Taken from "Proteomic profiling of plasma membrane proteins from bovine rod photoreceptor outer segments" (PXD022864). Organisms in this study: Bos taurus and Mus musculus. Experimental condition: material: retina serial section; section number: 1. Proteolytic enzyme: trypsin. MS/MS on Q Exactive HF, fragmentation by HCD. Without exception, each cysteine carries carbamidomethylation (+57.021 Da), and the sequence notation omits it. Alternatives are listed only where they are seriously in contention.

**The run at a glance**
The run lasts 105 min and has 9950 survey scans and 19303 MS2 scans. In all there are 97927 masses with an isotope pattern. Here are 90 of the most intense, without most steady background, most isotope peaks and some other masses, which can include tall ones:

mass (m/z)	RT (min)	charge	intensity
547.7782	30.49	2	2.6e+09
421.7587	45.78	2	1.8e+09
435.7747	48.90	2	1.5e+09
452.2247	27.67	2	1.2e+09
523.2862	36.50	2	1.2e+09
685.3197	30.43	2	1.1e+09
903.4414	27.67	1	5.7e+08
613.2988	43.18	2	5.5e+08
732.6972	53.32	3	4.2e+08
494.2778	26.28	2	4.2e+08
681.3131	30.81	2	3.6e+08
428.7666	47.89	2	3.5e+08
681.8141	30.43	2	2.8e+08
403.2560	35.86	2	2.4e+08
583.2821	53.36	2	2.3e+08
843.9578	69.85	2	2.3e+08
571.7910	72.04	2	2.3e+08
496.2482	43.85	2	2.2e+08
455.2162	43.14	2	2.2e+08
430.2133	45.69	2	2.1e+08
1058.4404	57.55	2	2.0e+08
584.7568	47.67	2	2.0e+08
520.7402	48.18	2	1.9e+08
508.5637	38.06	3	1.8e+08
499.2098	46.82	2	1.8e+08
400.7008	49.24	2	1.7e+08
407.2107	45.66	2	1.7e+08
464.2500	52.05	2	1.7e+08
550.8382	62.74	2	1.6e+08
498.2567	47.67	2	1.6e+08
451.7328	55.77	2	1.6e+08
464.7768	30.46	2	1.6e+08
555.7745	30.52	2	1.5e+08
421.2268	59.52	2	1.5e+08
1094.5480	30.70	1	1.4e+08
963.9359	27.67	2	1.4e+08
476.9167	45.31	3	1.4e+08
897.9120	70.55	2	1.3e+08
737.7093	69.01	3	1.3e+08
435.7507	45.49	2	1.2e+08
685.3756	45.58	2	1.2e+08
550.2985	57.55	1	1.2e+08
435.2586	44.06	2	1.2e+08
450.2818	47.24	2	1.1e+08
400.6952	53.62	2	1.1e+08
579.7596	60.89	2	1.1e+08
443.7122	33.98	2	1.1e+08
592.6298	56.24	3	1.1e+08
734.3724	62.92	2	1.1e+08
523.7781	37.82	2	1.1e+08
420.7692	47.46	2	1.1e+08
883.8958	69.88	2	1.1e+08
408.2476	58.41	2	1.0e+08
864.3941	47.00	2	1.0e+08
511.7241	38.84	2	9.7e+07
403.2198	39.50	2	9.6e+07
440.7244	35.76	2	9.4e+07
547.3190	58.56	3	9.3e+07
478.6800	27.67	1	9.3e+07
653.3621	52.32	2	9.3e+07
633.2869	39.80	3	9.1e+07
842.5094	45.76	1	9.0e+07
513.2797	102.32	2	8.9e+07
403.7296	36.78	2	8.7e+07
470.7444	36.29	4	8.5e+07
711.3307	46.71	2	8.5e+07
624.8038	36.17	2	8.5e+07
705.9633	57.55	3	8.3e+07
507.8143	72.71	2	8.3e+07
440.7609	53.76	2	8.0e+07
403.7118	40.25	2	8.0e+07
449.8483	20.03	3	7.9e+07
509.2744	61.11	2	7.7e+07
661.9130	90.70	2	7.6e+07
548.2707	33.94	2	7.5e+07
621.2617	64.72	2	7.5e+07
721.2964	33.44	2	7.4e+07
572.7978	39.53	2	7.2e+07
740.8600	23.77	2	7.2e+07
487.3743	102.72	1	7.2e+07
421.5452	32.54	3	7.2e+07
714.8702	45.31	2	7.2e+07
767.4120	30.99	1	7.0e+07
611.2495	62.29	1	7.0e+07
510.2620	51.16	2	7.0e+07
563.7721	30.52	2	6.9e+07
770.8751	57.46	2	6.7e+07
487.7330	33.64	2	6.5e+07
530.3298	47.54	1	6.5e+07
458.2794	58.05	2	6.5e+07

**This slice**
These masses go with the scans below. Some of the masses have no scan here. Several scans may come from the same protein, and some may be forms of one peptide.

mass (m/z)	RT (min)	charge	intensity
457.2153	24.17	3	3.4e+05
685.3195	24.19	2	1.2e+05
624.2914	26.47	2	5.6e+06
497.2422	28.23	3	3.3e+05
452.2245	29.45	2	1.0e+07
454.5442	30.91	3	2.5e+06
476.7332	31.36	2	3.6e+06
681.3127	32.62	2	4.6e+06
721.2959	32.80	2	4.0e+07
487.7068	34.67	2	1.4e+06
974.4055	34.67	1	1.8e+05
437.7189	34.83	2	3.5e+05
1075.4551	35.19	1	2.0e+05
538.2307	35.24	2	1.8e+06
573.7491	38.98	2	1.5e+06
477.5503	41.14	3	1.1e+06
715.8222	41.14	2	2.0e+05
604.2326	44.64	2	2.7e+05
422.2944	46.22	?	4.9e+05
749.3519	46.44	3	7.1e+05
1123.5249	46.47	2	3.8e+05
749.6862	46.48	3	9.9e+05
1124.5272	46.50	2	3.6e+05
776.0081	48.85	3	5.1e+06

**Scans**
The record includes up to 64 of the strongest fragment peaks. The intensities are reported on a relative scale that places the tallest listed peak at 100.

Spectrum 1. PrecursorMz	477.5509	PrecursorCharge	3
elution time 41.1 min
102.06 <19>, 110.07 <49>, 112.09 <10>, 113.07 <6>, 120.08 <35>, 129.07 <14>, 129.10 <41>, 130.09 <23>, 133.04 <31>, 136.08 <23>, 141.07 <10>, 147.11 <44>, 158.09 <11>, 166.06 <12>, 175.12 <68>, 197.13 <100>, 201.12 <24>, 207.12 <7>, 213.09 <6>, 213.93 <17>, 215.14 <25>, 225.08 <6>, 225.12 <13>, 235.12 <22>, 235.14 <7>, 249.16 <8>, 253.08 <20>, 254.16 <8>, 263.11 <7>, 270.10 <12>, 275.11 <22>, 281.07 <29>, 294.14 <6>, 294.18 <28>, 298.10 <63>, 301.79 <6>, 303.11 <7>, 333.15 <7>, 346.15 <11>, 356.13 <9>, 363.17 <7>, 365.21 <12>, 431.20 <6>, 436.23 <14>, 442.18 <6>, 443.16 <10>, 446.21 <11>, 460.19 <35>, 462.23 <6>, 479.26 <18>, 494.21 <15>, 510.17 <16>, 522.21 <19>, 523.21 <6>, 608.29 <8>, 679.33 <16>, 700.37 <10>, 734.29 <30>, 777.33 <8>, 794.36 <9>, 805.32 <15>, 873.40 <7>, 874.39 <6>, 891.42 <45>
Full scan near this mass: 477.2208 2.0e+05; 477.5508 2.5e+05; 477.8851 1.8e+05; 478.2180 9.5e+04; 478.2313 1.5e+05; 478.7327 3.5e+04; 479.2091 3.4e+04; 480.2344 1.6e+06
Assigned peaks: 147.11 [y1 +K]; 294.18 [y2 +F]; 365.21 [y3 +A]; 479.26 [y4 +N]; 608.29 [y5 +E]; 679.33 [y6 +A]; 794.36 [y7 +D]; 891.42 [y8 +P]; 446.21 [y8^2]; 129.10 [y1-H2O]; 130.09 [y1-NH3]; 462.23 [y4-NH3]; 777.33 [y7-NH3]; 873.40 [y8-H2O]; 874.39 [y8-NH3]; 225.12 [b2-H2O]; 522.21 [b4-H2O]; 734.29 [b6-H2O]; 805.32 [b7-H2O]; 102.06 [a1]; 215.14 [a2]; 333.15 [NAF internal]; 510.17 [CHPD internal]; 110.07 [imm(H)]; 120.08 [imm(F)]; 133.04 [imm(C(cam))]
Candidates, best first:
#1 ELCHPDAENAFK (99%)
Protein: Collectrin (Cltrn, Q9ESG4)

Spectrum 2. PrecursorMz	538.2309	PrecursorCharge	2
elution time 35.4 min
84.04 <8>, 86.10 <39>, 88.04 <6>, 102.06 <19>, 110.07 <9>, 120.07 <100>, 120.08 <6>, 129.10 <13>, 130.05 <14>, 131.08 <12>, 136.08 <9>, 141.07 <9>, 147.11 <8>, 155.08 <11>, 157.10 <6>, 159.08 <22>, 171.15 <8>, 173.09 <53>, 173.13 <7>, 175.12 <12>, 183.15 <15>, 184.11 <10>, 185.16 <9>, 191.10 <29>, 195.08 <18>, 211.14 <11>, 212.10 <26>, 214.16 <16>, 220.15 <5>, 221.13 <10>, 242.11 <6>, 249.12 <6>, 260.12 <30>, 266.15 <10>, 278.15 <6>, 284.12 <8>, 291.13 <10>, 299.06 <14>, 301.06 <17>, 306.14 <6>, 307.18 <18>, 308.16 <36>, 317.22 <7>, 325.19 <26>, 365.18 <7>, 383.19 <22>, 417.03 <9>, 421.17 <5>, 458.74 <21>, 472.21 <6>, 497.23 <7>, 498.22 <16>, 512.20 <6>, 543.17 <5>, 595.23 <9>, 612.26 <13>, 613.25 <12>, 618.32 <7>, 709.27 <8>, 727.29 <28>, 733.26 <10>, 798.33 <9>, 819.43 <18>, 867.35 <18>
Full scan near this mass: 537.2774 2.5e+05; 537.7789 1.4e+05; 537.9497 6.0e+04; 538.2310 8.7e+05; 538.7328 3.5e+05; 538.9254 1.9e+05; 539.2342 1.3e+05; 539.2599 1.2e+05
Assigned peaks: 120.07 [y1 +T]; 191.10 [y2 +A]; 212.10 [b2 +NP]; 325.19 [b3 +L]; 497.23 [b5 +GD]; 612.26 [b6 +D]; 727.29 [b7 +D]; 798.33 [b8 +A]; 102.06 [y1-H2O]; 173.09 [y2-H2O]; 260.12 [y3-H2O]; 733.26 [y8-H2O]; 195.08 [b2-NH3]; 307.18 [b3-H2O]; 308.16 [b3-NH3]; 365.18 [b4-NH3]; 595.23 [b6-NH3]; 709.27 [b7-H2O]; 867.35 [b9-H2O]; 184.11 [a2]; 131.08 [AS-CO internal]; 141.07 [AS-H2O internal]; 159.08 [AS internal]; 183.15 [PL-CO internal]; 211.14 [PL internal]; 383.19 [PLGD internal]; 613.25 [PLGDDD internal]; 86.10 [imm(L/I)]; 88.04 [imm(D)]
Candidates, best first:
#1 NPLGDDDASAT (99%)
Protein: Rhodopsin (Rho, P15409)

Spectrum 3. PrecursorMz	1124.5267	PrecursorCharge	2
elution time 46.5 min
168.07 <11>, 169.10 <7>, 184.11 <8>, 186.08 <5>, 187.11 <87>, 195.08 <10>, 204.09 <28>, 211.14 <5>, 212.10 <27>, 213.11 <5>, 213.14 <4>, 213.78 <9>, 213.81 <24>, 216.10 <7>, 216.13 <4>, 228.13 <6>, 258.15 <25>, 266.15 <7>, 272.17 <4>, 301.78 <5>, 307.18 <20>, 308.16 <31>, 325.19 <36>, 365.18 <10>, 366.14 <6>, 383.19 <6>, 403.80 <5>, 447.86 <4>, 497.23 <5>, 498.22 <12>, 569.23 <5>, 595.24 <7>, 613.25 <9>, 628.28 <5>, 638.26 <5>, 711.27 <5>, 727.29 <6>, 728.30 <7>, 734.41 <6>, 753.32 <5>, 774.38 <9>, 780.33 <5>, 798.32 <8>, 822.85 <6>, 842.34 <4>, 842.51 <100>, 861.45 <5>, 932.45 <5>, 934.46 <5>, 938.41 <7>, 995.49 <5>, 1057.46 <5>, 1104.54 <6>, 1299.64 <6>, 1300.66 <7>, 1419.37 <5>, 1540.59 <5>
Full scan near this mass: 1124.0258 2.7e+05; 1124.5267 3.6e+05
Assigned peaks: 187.11 [y2 +PA]; 258.15 [y3 +A]; 212.10 [b2 +NP]; 325.19 [b3 +L]; 497.23 [b5 +GD]; 727.29 [b7 +DD]; 798.32 [b8 +A]; 169.10 [y2-H2O]; 195.08 [b2-NH3]; 307.18 [b3-H2O]; 308.16 [b3-NH3]; 365.18 [b4-NH3]; 595.24 [b6-NH3]; 780.33 [b8-H2O]; 184.11 [a2]; 211.14 [PL internal]; 216.10 [SQ internal]; 216.13 [SK internal]; 228.13 [QV internal]; 383.19 [PLGD internal]; 498.22 [PLGDD internal]; 613.25 [PLGDDD internal]
Candidates, best first:
#1 NPLGDDDASATASKTETSQVAPA at M+2 (90%)
Protein: Rhodopsin (Rho, P15409)

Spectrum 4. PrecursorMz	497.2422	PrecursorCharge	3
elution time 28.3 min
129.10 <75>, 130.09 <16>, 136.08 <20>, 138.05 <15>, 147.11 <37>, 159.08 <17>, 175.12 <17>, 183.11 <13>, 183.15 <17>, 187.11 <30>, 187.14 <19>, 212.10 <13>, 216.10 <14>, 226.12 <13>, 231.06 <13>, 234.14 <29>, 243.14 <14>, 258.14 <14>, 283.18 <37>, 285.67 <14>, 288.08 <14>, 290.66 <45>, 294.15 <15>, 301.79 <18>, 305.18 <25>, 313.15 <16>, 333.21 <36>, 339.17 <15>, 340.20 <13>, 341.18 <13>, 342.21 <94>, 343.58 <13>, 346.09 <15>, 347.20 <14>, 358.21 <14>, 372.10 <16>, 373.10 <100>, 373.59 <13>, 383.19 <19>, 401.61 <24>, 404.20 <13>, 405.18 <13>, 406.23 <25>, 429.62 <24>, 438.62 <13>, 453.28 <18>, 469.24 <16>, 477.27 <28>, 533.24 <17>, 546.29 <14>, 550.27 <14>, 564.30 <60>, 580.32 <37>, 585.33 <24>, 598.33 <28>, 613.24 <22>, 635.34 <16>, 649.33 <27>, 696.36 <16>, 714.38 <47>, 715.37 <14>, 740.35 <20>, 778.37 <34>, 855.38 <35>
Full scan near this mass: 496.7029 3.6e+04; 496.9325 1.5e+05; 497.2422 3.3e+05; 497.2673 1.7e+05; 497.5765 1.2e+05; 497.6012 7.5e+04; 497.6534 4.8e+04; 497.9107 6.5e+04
Assigned peaks: 147.11 [y1 +K]; 234.14 [y2 +S]; 305.18 [y3 +A]; 406.23 [y4 +T]; 477.27 [y5 +A]; 564.30 [y6 +S]; 635.34 [y7 +A]; 243.14 [b2 +KN]; 340.20 [b3 +P]; 453.28 [b4 +L]; 740.35 [b7 +GDD]; 855.38 [b8 +D]; 129.10 [y1-H2O]; 130.09 [y1-NH3]; 546.29 [y6-H2O]; 226.12 [b2-NH3]; 288.08 [GDD internal]; 383.19 [PLGD internal]; 613.24 [PLGDDD internal]
Candidates, best first:
#1 KNPLGDDDASATASK (99%)
Protein: Rhodopsin (Rho, P15409)

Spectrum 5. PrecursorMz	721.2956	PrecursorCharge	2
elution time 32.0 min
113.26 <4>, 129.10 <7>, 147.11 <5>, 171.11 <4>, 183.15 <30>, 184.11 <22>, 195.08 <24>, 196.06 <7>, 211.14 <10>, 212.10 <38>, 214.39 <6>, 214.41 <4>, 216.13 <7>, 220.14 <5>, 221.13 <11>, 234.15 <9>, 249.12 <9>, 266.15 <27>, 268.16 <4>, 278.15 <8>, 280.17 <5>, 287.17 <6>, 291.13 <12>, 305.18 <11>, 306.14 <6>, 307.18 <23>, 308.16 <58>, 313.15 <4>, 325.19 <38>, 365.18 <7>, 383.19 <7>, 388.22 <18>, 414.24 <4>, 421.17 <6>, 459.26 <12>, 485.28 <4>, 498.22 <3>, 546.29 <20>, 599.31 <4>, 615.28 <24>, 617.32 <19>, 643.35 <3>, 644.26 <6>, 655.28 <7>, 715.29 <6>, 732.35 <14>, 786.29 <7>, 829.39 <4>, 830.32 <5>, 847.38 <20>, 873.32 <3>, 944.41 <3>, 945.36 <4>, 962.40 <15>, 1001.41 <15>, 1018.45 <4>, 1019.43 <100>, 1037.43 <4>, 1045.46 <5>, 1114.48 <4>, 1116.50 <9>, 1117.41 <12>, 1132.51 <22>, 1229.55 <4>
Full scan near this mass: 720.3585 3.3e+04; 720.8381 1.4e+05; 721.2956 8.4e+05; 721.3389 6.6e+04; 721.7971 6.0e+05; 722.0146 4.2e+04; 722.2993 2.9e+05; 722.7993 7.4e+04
Relative to scan 4, this peptide measures about 48.13 Da lighter. Shared peaks include that scan's y1, y2 and y3.
Assigned peaks: 147.11 [y1 +K]; 234.15 [y2 +S]; 305.18 [y3 +A]; 644.26 [y6 +SAT[Phospho]]; 830.32 [y8 +DA]; 945.36 [y9 +D]; 1117.41 [y11 +GD]; 212.10 [b2 +NP]; 325.19 [b3 +L]; 129.10 [y1-H2O]; 216.13 [y2-H2O]; 287.17 [y3-H2O]; 388.22 [y4-H3PO4]; 459.26 [y5-H3PO4]; 546.29 [y6-H3PO4]; 617.32 [y7-H3PO4]; 732.35 [y8-H3PO4]; 847.38 [y9-H3PO4]; 962.40 [y10-H3PO4]; 1019.43 [y11-H3PO4]; 1132.51 [y12-H3PO4]; 1229.55 [y13-H3PO4]; 615.28 [y13-H3PO4^2]; 655.28 [y13-H2O^2]; 195.08 [b2-NH3]; 307.18 [b3-H2O]; 308.16 [b3-NH3]; 365.18 [b4-NH3]; 184.11 [a2]; 171.11 [LG internal]; 183.15 [PL-CO internal]; 211.14 [PL internal]; 268.16 [PLG internal]; 383.19 [PLGD internal]; 498.22 [PLGDD internal]
Candidates, best first:
#1 NPLGDDDASAT[Phospho]ASK (90%)
Protein: Rhodopsin (Rho, P15409)

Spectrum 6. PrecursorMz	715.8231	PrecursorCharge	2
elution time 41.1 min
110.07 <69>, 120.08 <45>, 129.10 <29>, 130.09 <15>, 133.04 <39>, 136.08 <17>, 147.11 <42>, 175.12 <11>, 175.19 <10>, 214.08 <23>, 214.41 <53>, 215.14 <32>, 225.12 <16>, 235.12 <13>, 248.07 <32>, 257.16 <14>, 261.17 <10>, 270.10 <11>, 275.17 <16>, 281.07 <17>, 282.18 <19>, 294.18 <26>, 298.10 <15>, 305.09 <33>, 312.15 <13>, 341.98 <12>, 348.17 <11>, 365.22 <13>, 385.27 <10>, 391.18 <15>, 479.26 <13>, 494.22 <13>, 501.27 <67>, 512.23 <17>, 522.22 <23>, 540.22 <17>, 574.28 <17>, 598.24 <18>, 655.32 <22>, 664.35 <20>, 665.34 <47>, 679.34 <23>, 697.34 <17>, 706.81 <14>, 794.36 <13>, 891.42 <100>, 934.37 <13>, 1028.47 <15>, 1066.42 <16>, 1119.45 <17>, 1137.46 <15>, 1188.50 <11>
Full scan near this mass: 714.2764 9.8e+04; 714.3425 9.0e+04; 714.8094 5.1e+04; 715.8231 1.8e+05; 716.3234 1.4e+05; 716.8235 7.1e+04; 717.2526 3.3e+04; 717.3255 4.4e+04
The same neutral mass as scan 1, at another charge and at about the same time. Shared peaks include that scan's y1, y2, y3, y4, y6, y7 and y8.
Assigned peaks: 147.11 [y1 +K]; 294.18 [y2 +F]; 365.22 [y3 +A]; 479.26 [y4 +N]; 679.34 [y6 +AE]; 794.36 [y7 +D]; 891.42 [y8 +P]; 1028.47 [y9 +H]; 1188.50 [y10 +C]; 540.22 [b4]; 1066.42 [b9]; 1137.46 [b10 +A]; 129.10 [y1-H2O]; 130.09 [y1-NH3]; 225.12 [b2-H2O]; 522.22 [b4-H2O]; 934.37 [b8-H2O]; 1119.45 [b10-H2O]; 215.14 [a2]; 512.23 [a4]; 706.81 [precursor-H2O^2]; 235.12 [HP internal]; 110.07 [imm(H)]; 120.08 [imm(F)]; 133.04 [imm(C(cam))]
Candidates, best first:
#1 ELCHPDAENAFK (99%)
Protein: Collectrin (Cltrn, Q9ESG4)

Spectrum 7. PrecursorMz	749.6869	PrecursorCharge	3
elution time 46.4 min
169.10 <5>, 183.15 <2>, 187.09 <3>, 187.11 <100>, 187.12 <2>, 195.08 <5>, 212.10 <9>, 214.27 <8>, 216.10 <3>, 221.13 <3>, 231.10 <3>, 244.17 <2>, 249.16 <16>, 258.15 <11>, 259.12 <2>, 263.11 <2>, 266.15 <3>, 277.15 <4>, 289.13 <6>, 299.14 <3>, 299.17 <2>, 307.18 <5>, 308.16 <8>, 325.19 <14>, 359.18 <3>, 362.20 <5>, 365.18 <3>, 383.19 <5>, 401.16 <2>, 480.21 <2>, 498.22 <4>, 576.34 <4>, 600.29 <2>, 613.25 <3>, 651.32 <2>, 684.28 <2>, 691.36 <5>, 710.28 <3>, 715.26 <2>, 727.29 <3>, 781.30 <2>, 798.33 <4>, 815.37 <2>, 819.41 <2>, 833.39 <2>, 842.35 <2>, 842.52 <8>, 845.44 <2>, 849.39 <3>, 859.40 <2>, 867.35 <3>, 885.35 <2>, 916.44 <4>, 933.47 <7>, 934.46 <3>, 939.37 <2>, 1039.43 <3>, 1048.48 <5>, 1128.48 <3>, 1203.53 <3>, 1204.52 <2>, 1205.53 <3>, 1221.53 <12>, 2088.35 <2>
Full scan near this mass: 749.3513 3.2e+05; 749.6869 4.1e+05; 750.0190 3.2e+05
Assigned peaks: 187.11 [y2 +PA]; 258.15 [y3 +A]; 212.10 [b2 +NP]; 325.19 [b3 +L]; 727.29 [b7]; 798.33 [b8 +A]; 885.35 [b9 +S]; 1128.48 [b12 +ATA]; 169.10 [y2-H2O]; 195.08 [b2-NH3]; 307.18 [b3-H2O]; 308.16 [b3-NH3]; 365.18 [b4-NH3]; 480.21 [b5-NH3]; 781.30 [b8-NH3]; 867.35 [b9-H2O]; 939.37 [b10-NH3]; 1039.43 [b11-H2O]; 216.10 [SQ internal]; 231.10 [TE internal]; 299.17 [QVA internal]; 383.19 [PLGD internal]; 401.16 [LGDD internal]; 498.22 [PLGDD internal]; 613.25 [PLGDDD internal]
Candidates, best first:
#1 NPLGDDDASATASKTETSQVAPA at M+1 (90%)
Protein: Rhodopsin (Rho, P15409)

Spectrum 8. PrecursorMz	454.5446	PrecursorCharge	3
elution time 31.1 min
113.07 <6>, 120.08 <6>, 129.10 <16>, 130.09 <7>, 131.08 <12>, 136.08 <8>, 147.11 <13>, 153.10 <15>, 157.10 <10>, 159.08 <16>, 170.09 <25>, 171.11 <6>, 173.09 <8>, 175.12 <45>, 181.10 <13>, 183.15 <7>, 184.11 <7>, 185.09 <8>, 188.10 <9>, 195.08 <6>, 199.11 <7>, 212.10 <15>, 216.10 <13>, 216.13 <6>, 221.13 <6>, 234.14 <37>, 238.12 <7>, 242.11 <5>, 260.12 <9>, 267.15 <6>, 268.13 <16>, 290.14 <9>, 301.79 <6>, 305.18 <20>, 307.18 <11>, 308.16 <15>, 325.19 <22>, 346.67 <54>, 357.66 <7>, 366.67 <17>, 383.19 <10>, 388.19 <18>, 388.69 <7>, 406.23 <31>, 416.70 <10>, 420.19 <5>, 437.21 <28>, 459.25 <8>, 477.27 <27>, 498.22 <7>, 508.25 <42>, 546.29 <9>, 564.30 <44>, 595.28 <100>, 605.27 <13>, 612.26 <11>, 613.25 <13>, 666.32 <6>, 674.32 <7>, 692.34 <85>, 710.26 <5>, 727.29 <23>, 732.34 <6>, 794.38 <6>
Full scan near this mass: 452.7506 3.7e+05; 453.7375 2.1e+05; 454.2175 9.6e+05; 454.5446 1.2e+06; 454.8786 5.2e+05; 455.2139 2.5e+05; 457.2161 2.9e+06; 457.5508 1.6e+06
Relative to scan 5, this peptide measures about 79.96 Da lighter. Recurring here: that scan's b2, b3, y1, y2 and y3. Moved by the same mass: scan 5's y6 to 564.30.
Assigned peaks: 147.11 [y1 +K]; 234.14 [y2 +S]; 305.18 [y3 +A]; 406.23 [y4 +T]; 477.27 [y5 +A]; 564.30 [y6 +S]; 212.10 [b2 +NP]; 325.19 [b3 +L]; 612.26 [b6 +GDD]; 727.29 [b7 +D]; 129.10 [y1-H2O]; 130.09 [y1-NH3]; 216.13 [y2-H2O]; 459.25 [y5-H2O]; 546.29 [y6-H2O]; 195.08 [b2-NH3]; 307.18 [b3-H2O]; 308.16 [b3-NH3]; 710.26 [b7-NH3]; 184.11 [a2]; 242.11 [SAT-H2O internal]; 260.12 [SAT internal]; 383.19 [PLGD internal]; 498.22 [PLGDD internal]; 613.25 [PLGDDD internal]
Candidates, best first:
#1 NPLGDDDASATASK (99%)
Protein: Rhodopsin (Rho, P15409)
Likely also present: GGTPSAFDR (2+, m/z 454.22): 175.12 [y1]; 216.10 [b3]; 290.14 [y2]; 437.21 [y3]; 508.25 [y4]; 595.28 [y5]; 692.34 [y6]

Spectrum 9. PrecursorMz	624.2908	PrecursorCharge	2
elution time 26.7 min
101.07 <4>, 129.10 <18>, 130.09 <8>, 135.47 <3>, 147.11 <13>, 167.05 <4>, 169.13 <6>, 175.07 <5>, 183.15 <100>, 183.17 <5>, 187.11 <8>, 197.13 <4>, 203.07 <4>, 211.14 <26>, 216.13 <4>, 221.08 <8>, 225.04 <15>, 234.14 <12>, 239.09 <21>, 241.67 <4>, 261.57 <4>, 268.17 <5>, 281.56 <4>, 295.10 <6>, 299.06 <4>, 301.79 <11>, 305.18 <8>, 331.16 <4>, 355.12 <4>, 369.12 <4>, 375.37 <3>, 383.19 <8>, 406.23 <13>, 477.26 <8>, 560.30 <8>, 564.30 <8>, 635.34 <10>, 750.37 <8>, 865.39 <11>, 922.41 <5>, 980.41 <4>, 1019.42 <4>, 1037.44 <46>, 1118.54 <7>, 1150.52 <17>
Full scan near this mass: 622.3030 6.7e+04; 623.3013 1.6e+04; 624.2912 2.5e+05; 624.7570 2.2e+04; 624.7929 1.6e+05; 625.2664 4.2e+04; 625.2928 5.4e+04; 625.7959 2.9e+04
Relative to scan 8, the neutral mass is about 114.04 Da lighter. Shared peaks include that scan's y1, y2, y3, y4, y5 and y6. Moved by the same mass: scan 8's b3 to 211.14 (b2 here).
Assigned peaks: 147.11 [y1 +K]; 234.14 [y2 +S]; 305.18 [y3 +A]; 406.23 [y4 +T]; 477.26 [y5 +A]; 564.30 [y6 +S]; 635.34 [y7 +A]; 750.37 [y8 +D]; 865.39 [y9 +D]; 980.41 [y10 +D]; 1037.44 [y11 +G]; 1150.52 [y12 +L]; 211.14 [b2 +PL]; 268.17 [b3 +G]; 383.19 [b4 +D]; 129.10 [y1-H2O]; 130.09 [y1-NH3]; 216.13 [y2-H2O]; 1019.42 [y11-H2O]; 183.15 [a2]; 331.16 [ASAT internal]
Candidates, best first:
#1 PLGDDDASATASK (99%)
Protein: Rhodopsin (Rho, P15409)

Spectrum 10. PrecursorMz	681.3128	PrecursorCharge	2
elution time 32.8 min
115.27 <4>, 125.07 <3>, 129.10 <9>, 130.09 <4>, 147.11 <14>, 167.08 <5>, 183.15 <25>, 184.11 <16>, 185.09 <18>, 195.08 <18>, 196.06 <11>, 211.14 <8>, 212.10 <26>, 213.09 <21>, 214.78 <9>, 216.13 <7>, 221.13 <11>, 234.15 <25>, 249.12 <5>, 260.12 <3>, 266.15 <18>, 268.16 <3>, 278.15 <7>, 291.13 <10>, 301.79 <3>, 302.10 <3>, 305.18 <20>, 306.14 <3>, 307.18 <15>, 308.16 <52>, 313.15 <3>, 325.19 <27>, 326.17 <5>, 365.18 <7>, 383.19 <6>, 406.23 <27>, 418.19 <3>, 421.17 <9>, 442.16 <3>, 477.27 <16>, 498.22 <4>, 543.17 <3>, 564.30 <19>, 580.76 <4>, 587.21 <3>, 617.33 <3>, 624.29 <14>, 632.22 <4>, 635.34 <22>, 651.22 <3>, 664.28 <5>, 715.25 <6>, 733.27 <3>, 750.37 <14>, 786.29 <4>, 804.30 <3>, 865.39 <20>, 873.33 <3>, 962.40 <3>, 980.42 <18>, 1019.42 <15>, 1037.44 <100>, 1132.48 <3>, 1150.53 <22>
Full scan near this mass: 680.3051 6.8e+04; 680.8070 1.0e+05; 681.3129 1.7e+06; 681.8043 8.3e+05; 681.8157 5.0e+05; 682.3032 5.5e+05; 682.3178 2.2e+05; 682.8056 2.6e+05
Same neutral mass as scan 8, in a different charge state, but 2 min later. Shared peaks include that scan's b2, b3, y1, y2, y3, y4, y5 and y6.
Assigned peaks: 147.11 [y1 +K]; 234.15 [y2 +S]; 305.18 [y3 +A]; 406.23 [y4 +T]; 477.27 [y5 +A]; 564.30 [y6 +S]; 635.34 [y7 +A]; 750.37 [y8 +D]; 865.39 [y9 +D]; 980.42 [y10 +D]; 1037.44 [y11 +G]; 1150.53 [y12 +L]; 624.29 [y13^2 +P]; 212.10 [b2 +NP]; 325.19 [b3 +L]; 129.10 [y1-H2O]; 130.09 [y1-NH3]; 216.13 [y2-H2O]; 617.33 [y7-H2O]; 962.40 [y10-H2O]; 195.08 [b2-NH3]; 307.18 [b3-H2O]; 308.16 [b3-NH3]; 365.18 [b4-NH3]; 184.11 [a2]; 183.15 [PL-CO internal]; 211.14 [PL internal]; 260.12 [SAT internal]; 268.16 [PLG internal]; 302.10 [DDA internal]; 383.19 [PLGD internal]; 498.22 [PLGDD internal]
Candidates, best first:
#1 NPLGDDDASATASK (99%)
Protein: Rhodopsin (Rho, P15409)

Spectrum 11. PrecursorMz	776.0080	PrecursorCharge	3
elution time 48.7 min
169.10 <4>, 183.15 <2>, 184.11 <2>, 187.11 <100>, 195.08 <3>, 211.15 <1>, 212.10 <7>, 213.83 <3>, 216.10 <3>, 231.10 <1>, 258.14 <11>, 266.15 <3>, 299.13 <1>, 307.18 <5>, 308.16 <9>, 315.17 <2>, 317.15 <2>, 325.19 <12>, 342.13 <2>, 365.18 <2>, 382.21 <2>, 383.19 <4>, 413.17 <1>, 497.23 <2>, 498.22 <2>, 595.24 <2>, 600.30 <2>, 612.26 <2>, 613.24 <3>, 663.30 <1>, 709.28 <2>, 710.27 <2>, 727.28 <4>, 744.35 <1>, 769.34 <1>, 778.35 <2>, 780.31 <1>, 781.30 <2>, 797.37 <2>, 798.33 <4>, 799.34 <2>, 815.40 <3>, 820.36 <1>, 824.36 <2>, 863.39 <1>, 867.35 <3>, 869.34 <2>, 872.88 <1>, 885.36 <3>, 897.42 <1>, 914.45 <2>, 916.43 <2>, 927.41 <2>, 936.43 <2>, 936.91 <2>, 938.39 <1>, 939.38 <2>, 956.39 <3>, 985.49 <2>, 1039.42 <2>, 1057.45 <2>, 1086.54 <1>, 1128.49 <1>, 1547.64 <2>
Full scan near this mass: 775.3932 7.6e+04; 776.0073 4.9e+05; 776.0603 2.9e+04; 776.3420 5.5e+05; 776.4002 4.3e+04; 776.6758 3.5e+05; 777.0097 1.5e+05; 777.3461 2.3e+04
Assigned peaks: 187.11 [y2 +PA]; 258.14 [y3 +A]; 212.10 [b2 +NP]; 325.19 [b3 +L]; 382.21 [b4 +G]; 497.23 [b5 +D]; 612.26 [b6 +D]; 727.28 [b7 +D]; 798.33 [b8 +A]; 885.36 [b9 +S]; 956.39 [b10 +A]; 1057.45 [b11 +T]; 1128.49 [b12 +A]; 169.10 [y2-H2O]; 195.08 [b2-NH3]; 307.18 [b3-H2O]; 308.16 [b3-NH3]; 365.18 [b4-NH3]; 595.24 [b6-NH3]; 709.28 [b7-H2O]; 710.27 [b7-NH3]; 780.31 [b8-H2O]; 781.30 [b8-NH3]; 867.35 [b9-H2O]; 938.39 [b10-H2O]; 939.38 [b10-NH3]; 1039.42 [b11-H2O]; 663.30 [b14-H3PO4^2]; 778.35 [b16-H3PO4^2]; 869.34 [b17-NH3^2]; 936.43 [b19-H3PO4^2]; 184.11 [a2]; 183.15 [PL-CO internal]; 211.15 [PL internal]; 216.10 [SQ internal]; 231.10 [TE internal]; 299.13 [TSQ-H2O internal]; 315.17 [SQV internal]; 317.15 [TSQ internal]; 383.19 [PLGD internal]; 498.22 [PLGDD internal]; 613.24 [PLGDDD internal]
Candidates, best first:
#1 NPLGDDDASATAS[Phospho]KTETSQVAPA (50%)
#2 NPLGDDDASATASKT[Phospho]ETSQVAPA (15%)
#3 NPLGDDDASATASKTETS[Phospho]QVAPA (10%)
#4 NPLGDDDASATASKTET[Phospho]SQVAPA (10%)
Protein: Rhodopsin (Rho, P15409)

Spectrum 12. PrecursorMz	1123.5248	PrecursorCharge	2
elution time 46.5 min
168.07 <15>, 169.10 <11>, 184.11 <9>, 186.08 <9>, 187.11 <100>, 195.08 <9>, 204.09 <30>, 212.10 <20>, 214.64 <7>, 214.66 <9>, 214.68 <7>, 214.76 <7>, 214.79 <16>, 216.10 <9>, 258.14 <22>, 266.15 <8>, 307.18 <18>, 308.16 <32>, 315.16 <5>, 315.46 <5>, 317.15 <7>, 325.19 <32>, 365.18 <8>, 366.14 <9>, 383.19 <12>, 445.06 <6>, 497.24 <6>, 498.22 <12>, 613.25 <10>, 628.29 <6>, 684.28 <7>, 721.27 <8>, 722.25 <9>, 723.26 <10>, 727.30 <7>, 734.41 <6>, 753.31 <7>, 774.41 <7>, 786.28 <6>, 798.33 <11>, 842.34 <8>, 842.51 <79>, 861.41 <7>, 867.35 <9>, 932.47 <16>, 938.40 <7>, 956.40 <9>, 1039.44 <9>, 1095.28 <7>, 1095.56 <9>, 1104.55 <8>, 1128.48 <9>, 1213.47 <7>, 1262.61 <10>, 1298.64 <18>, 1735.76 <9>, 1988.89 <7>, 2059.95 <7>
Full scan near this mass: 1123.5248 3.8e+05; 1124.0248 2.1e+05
Against scan 2, this peptide measures about 1170.59 Da heavier. The peaks in common include scan 2's b2, b3, b5 and b8.
Assigned peaks: 187.11 [y2 +PA]; 258.14 [y3 +A]; 212.10 [b2 +NP]; 325.19 [b3 +L]; 497.24 [b5 +GD]; 798.33 [b8 +DDA]; 956.40 [b10 +SA]; 1128.48 [b12 +TA]; 1988.89 [b20]; 2059.95 [b21 +A]; 169.10 [y2-H2O]; 195.08 [b2-NH3]; 307.18 [b3-H2O]; 308.16 [b3-NH3]; 365.18 [b4-NH3]; 867.35 [b9-H2O]; 1039.44 [b11-H2O]; 184.11 [a2]; 216.10 [SQ internal]; 315.16 [SQV internal]; 317.15 [TSQ internal]; 383.19 [PLGD internal]; 498.22 [PLGDD internal]; 613.25 [PLGDDD internal]
Candidates, best first:
#1 NPLGDDDASATASKTETSQVAPA (90%)
Protein: Rhodopsin (Rho, P15409)

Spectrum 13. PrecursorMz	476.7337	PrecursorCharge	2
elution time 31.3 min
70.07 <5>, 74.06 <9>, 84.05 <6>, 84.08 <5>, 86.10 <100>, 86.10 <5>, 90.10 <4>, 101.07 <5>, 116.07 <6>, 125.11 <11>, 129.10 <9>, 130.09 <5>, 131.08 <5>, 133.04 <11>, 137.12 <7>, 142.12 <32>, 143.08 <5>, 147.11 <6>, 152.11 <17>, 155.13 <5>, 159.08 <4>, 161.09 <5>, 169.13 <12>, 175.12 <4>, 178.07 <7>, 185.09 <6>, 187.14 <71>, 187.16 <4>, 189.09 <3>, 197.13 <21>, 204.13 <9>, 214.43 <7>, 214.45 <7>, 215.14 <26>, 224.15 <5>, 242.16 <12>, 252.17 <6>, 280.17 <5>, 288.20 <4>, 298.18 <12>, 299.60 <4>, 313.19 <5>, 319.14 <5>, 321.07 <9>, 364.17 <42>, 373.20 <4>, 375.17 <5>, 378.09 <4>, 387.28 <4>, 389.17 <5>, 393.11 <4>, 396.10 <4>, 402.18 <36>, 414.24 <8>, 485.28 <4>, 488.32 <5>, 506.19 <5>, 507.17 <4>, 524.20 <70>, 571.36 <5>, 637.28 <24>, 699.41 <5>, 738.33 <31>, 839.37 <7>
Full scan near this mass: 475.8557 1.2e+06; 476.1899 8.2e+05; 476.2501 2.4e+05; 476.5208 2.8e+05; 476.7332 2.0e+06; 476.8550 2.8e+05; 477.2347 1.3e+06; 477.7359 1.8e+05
Assigned peaks: 147.11 [y1 +K]; 204.13 [y2 +G]; 364.17 [y3 +C]; 524.20 [y4 +C]; 637.28 [y5 +L]; 319.14 [y5^2]; 738.33 [y6 +T]; 839.37 [y7 +T]; 215.14 [b2 +LT]; 129.10 [y1-H2O]; 130.09 [y1-NH3]; 506.19 [y4-H2O]; 507.17 [y4-NH3]; 197.13 [b2-H2O]; 298.18 [b3-H2O]; 187.14 [a2]; 321.07 [CC internal]; 375.17 [TLC internal]; 378.09 [CCG internal]; 74.06 [imm(T)]; 84.08 [imm(K-NH3)]; 86.10 [imm(L/I)]; 133.04 [imm(C(cam))]
Candidates, best first:
#1 LTTLCCGK (99%)
Protein: Rhodopsin (Rho, P15409)

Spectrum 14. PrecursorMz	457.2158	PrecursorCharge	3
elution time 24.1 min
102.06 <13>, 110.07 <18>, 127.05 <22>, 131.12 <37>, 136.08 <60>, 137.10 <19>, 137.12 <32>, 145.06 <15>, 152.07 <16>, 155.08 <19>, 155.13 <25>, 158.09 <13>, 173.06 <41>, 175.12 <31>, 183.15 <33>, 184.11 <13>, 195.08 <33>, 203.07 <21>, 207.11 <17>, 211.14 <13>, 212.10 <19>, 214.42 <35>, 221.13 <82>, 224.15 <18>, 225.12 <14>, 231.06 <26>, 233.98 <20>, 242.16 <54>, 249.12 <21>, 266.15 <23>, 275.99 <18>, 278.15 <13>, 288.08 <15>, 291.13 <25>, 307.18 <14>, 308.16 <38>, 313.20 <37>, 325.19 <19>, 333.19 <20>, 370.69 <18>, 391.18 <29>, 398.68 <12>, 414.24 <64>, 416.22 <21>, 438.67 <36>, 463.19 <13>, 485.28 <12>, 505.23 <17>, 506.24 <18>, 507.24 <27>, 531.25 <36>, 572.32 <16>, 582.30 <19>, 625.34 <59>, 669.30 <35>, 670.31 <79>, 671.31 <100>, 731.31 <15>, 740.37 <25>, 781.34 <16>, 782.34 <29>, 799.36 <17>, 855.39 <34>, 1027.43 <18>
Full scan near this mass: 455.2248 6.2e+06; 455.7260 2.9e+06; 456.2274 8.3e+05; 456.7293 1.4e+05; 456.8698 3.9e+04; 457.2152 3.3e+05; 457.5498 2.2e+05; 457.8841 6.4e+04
Relative to scan 8, this peptide measures about 8.01 Da heavier. The peaks in common include scan 8's b2 and b3. Shifted by that mass: that scan's y1 to 155.13, y2 to 242.16, y3 to 313.20, y4 to 414.24, y5 to 485.28.
Assigned peaks: 155.13 [y1 +K[Label:13C(6)15N(2)]]; 242.16 [y2 +S]; 313.20 [y3 +A]; 414.24 [y4 +T]; 485.28 [y5 +A]; 572.32 [y6 +S]; 212.10 [b2 +NP]; 325.19 [b3 +L]; 137.12 [y1-H2O]; 224.15 [y2-H2O]; 278.15 [y6-NH3^2]; 625.34 [y7-H2O]; 740.37 [y8-H2O]; 370.69 [y8-H2O^2]; 855.39 [y9-H2O]; 1027.43 [y11-H2O]; 195.08 [b2-NH3]; 307.18 [b3-H2O]; 308.16 [b3-NH3]; 184.11 [a2]; 288.08 [GDD internal]
Candidates, best first:
#1 NPLGDDDASATASK[Label:13C(6)15N(2)] (99%)
Protein: Rhodopsin (Rho, P15409)

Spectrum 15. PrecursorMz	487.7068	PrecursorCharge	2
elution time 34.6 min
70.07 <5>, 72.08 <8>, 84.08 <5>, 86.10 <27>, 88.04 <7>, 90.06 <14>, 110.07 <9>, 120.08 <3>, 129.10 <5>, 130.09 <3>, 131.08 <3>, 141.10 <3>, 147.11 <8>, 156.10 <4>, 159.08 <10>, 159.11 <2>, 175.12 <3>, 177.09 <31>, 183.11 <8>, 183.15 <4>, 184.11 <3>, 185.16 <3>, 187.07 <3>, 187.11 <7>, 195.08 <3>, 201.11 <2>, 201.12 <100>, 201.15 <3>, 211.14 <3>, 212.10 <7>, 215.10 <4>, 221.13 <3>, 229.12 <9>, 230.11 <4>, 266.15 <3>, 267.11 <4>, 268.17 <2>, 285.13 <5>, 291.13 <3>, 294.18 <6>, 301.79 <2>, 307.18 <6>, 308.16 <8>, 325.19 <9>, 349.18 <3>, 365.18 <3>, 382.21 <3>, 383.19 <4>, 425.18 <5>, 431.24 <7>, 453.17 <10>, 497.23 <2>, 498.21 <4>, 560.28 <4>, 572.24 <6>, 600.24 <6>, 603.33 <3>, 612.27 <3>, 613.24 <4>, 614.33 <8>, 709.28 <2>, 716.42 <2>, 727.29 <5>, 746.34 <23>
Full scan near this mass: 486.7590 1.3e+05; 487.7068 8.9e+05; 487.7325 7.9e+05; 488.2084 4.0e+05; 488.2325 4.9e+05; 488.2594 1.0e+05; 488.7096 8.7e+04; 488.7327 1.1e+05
Compared with scan 2, the neutral mass is about 101.05 Da lighter. Recurring here: scan 2's b2, b3, b5, b6 and b7. Moved by the same mass: that scan's y2 to 90.06 (y1 here).
Assigned peaks: 90.06 [y1 +A]; 177.09 [y2 +S]; 212.10 [b2 +NP]; 325.19 [b3 +L]; 382.21 [b4 +G]; 497.23 [b5 +D]; 612.27 [b6 +D]; 727.29 [b7 +D]; 159.08 [y2-H2O]; 230.11 [y3-H2O]; 195.08 [b2-NH3]; 307.18 [b3-H2O]; 308.16 [b3-NH3]; 365.18 [b4-NH3]; 709.28 [b7-H2O]; 184.11 [a2]; 268.17 [PLG internal]; 383.19 [PLGD internal]; 613.24 [PLGDDD internal]; 70.07 [imm(P)]; 86.10 [imm(L/I)]; 88.04 [imm(D)]
Candidates, best first:
#1 NPLGDDDASA (99%)
Protein: Rhodopsin (Rho, P15409)

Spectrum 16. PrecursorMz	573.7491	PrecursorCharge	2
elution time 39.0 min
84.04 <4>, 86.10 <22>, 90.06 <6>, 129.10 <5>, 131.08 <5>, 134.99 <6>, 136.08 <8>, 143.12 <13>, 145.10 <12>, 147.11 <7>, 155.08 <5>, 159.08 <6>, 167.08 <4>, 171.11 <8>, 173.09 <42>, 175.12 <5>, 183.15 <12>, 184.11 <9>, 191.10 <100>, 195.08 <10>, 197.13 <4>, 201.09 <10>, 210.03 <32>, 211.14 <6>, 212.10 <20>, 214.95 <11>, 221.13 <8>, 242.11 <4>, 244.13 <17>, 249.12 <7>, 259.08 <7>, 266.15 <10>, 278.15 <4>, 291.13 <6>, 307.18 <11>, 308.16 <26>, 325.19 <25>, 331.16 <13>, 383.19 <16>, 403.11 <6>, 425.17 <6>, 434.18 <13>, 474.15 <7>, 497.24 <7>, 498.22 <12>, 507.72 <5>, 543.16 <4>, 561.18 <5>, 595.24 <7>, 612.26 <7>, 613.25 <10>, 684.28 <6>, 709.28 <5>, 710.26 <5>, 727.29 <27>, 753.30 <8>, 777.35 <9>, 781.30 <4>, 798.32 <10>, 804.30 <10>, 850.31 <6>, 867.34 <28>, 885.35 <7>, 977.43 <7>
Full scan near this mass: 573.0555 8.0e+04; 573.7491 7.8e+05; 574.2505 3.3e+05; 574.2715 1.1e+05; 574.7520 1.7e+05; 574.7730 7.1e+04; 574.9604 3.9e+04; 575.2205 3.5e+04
Against scan 2, this peptide measures about 71.04 Da heavier. Recurring here: scan 2's b2, b3, b5, b6, b7 and b8. Moved by the same mass: scan 2's y1 to 191.10 (y2 here).
Assigned peaks: 90.06 [y1 +A]; 191.10 [y2 +T]; 212.10 [b2 +NP]; 325.19 [b3 +L]; 497.24 [b5 +GD]; 612.26 [b6 +D]; 727.29 [b7 +D]; 798.32 [b8 +A]; 885.35 [b9 +S]; 173.09 [y2-H2O]; 244.13 [y3-H2O]; 331.16 [y4-H2O]; 804.30 [y9-H2O]; 195.08 [b2-NH3]; 307.18 [b3-H2O]; 308.16 [b3-NH3]; 595.24 [b6-NH3]; 709.28 [b7-H2O]; 710.26 [b7-NH3]; 781.30 [b8-NH3]; 867.34 [b9-H2O]; 184.11 [a2]; 131.08 [AS-CO internal]; 143.12 [LG-CO internal]; 159.08 [AS internal]; 171.11 [LG internal]; 183.15 [PL-CO internal]; 211.14 [PL internal]; 383.19 [PLGD internal]; 403.11 [GDDD internal]; 498.22 [PLGDD internal]; 613.25 [PLGDDD internal]; 86.10 [imm(L/I)]
Candidates, best first:
#1 NPLGDDDASATA (99%)
Protein: Rhodopsin (Rho, P15409)

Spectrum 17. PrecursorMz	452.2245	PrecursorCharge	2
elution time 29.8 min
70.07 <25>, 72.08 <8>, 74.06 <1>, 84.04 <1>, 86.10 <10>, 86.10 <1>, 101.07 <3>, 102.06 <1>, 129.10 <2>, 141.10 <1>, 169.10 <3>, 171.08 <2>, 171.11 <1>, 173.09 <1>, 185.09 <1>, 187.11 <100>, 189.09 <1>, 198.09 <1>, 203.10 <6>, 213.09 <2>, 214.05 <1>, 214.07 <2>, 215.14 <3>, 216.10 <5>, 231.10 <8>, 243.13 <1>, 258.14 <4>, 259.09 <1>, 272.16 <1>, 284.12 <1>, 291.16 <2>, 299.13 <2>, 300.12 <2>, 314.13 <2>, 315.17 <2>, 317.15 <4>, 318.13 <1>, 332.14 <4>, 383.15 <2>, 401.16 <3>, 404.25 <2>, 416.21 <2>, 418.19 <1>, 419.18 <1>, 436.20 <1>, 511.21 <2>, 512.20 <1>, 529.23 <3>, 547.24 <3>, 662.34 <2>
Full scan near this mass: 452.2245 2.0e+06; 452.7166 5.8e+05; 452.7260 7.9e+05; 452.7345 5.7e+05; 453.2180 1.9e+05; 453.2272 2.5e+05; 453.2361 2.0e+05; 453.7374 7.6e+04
Assigned peaks: 187.11 [y2 +PA]; 258.14 [y3 +A]; 231.10 [b2 +TE]; 332.14 [b3 +T]; 419.18 [b4 +S]; 547.24 [b5 +Q]; 169.10 [y2-H2O]; 213.09 [b2-H2O]; 314.13 [b3-H2O]; 401.16 [b4-H2O]; 529.23 [b5-H2O]; 74.06 [a1]; 203.10 [a2]; 171.08 [TS-H2O internal]; 171.11 [VA internal]; 189.09 [TS internal]; 198.09 [SQ-H2O internal]; 216.10 [SQ internal]; 299.13 [TSQ-H2O internal]; 300.12 [ETS-H2O internal]; 315.17 [SQV internal]; 317.15 [TSQ internal]; 318.13 [ETS internal]; 416.21 [TSQV internal]; 70.07 [imm(P)]; 72.08 [imm(V)]; 84.04 [imm(E-H2O)]; 101.07 [imm(Q)]; 102.06 [imm(E)]
Candidates, best first:
#1 TETSQVAPA (99%)
Protein: Rhodopsin (Rho, P15409)

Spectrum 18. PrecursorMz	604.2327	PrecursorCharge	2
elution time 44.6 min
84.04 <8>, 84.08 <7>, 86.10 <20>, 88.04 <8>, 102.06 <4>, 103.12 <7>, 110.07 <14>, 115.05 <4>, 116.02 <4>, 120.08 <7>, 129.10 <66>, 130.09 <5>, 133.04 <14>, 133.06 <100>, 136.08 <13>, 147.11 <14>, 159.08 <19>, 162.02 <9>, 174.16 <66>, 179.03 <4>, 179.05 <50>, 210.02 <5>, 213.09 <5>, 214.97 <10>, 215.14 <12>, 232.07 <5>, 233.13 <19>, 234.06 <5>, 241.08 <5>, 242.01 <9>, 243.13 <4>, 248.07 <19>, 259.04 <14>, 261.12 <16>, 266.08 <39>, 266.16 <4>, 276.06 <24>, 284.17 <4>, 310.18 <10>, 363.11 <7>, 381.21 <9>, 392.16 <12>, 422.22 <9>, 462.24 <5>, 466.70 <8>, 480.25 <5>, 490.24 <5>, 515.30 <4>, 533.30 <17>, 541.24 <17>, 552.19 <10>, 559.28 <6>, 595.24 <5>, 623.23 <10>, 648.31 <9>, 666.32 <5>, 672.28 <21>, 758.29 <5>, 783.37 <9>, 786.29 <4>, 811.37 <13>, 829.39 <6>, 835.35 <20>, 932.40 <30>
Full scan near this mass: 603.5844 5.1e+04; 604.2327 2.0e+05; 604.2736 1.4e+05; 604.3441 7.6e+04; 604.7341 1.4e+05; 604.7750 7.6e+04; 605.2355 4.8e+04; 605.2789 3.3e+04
Assigned peaks: 147.11 [y1 +K]; 310.18 [y2 +Y]; 381.21 [y3 +A]; 541.24 [y4 +C]; 672.28 [y5 +M]; 835.35 [y6 +Y]; 932.40 [y7 +P]; 466.70 [y7^2]; 276.06 [b2 +DC]; 129.10 [y1-H2O]; 130.09 [y1-NH3]; 88.04 [a1]; 248.07 [a2]; 363.11 [MCA internal]; 392.16 [PYM internal]; 552.19 [CPYM internal]; 623.23 [PYMCA internal]; 786.29 [PYMCAY internal]; 84.08 [imm(K-NH3)]; 133.04 [imm(C(cam))]; 136.08 [imm(Y)]
Candidates, best first:
#1 DCPYMCAYK (99%)
Protein: Phosphatidylinositol transfer protein alpha isoform (Pitpna, P53810)

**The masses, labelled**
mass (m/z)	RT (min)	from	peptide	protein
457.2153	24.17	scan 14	NPLGDDDASATASK[Label:13C(6)15N(2)]	Rho
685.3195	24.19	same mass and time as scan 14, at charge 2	NPLGDDDASATASK[Label:13C(6)15N(2)]	Rho
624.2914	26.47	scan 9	PLGDDDASATASK	Rho
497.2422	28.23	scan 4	KNPLGDDDASATASK	Rho
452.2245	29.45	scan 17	TETSQVAPA	Rho
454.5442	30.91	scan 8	NPLGDDDASATASK	Rho
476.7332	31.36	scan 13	LTTLCCGK	Rho
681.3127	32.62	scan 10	NPLGDDDASATASK	Rho
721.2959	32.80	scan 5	NPLGDDDASAT[Phospho]ASK	Rho
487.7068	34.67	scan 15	NPLGDDDASA	Rho
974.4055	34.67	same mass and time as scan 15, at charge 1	NPLGDDDASA	Rho
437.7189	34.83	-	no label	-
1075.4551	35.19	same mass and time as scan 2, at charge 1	NPLGDDDASAT	Rho
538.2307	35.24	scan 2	NPLGDDDASAT	Rho
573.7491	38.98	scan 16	NPLGDDDASATA	Rho
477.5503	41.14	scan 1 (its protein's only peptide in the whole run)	ELCHPDAENAFK	Cltrn (rests on one peptide)
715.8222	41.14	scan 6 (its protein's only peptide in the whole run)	ELCHPDAENAFK	Cltrn (rests on one peptide)
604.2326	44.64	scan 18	DCPYMCAYK	Pitpna
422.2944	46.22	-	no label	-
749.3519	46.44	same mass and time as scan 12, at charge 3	NPLGDDDASATASKTETSQVAPA	Rho
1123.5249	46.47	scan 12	NPLGDDDASATASKTETSQVAPA	Rho
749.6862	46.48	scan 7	NPLGDDDASATASKTETSQVAPA at M+1	Rho
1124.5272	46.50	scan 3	NPLGDDDASATASKTETSQVAPA at M+2	Rho
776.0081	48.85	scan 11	NPLGDDDASATAS[Phospho]KTETSQVAPA (site uncertain)	Rho

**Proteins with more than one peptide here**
- Scans 2, 3, 4, 5, 7, 8, 9, 10, 11, 12, 13, 14, 15, 16 and 17: 9 peptides of Rhodopsin (Rho, P15409). These scans cover residues 318-348 of its 348 residues.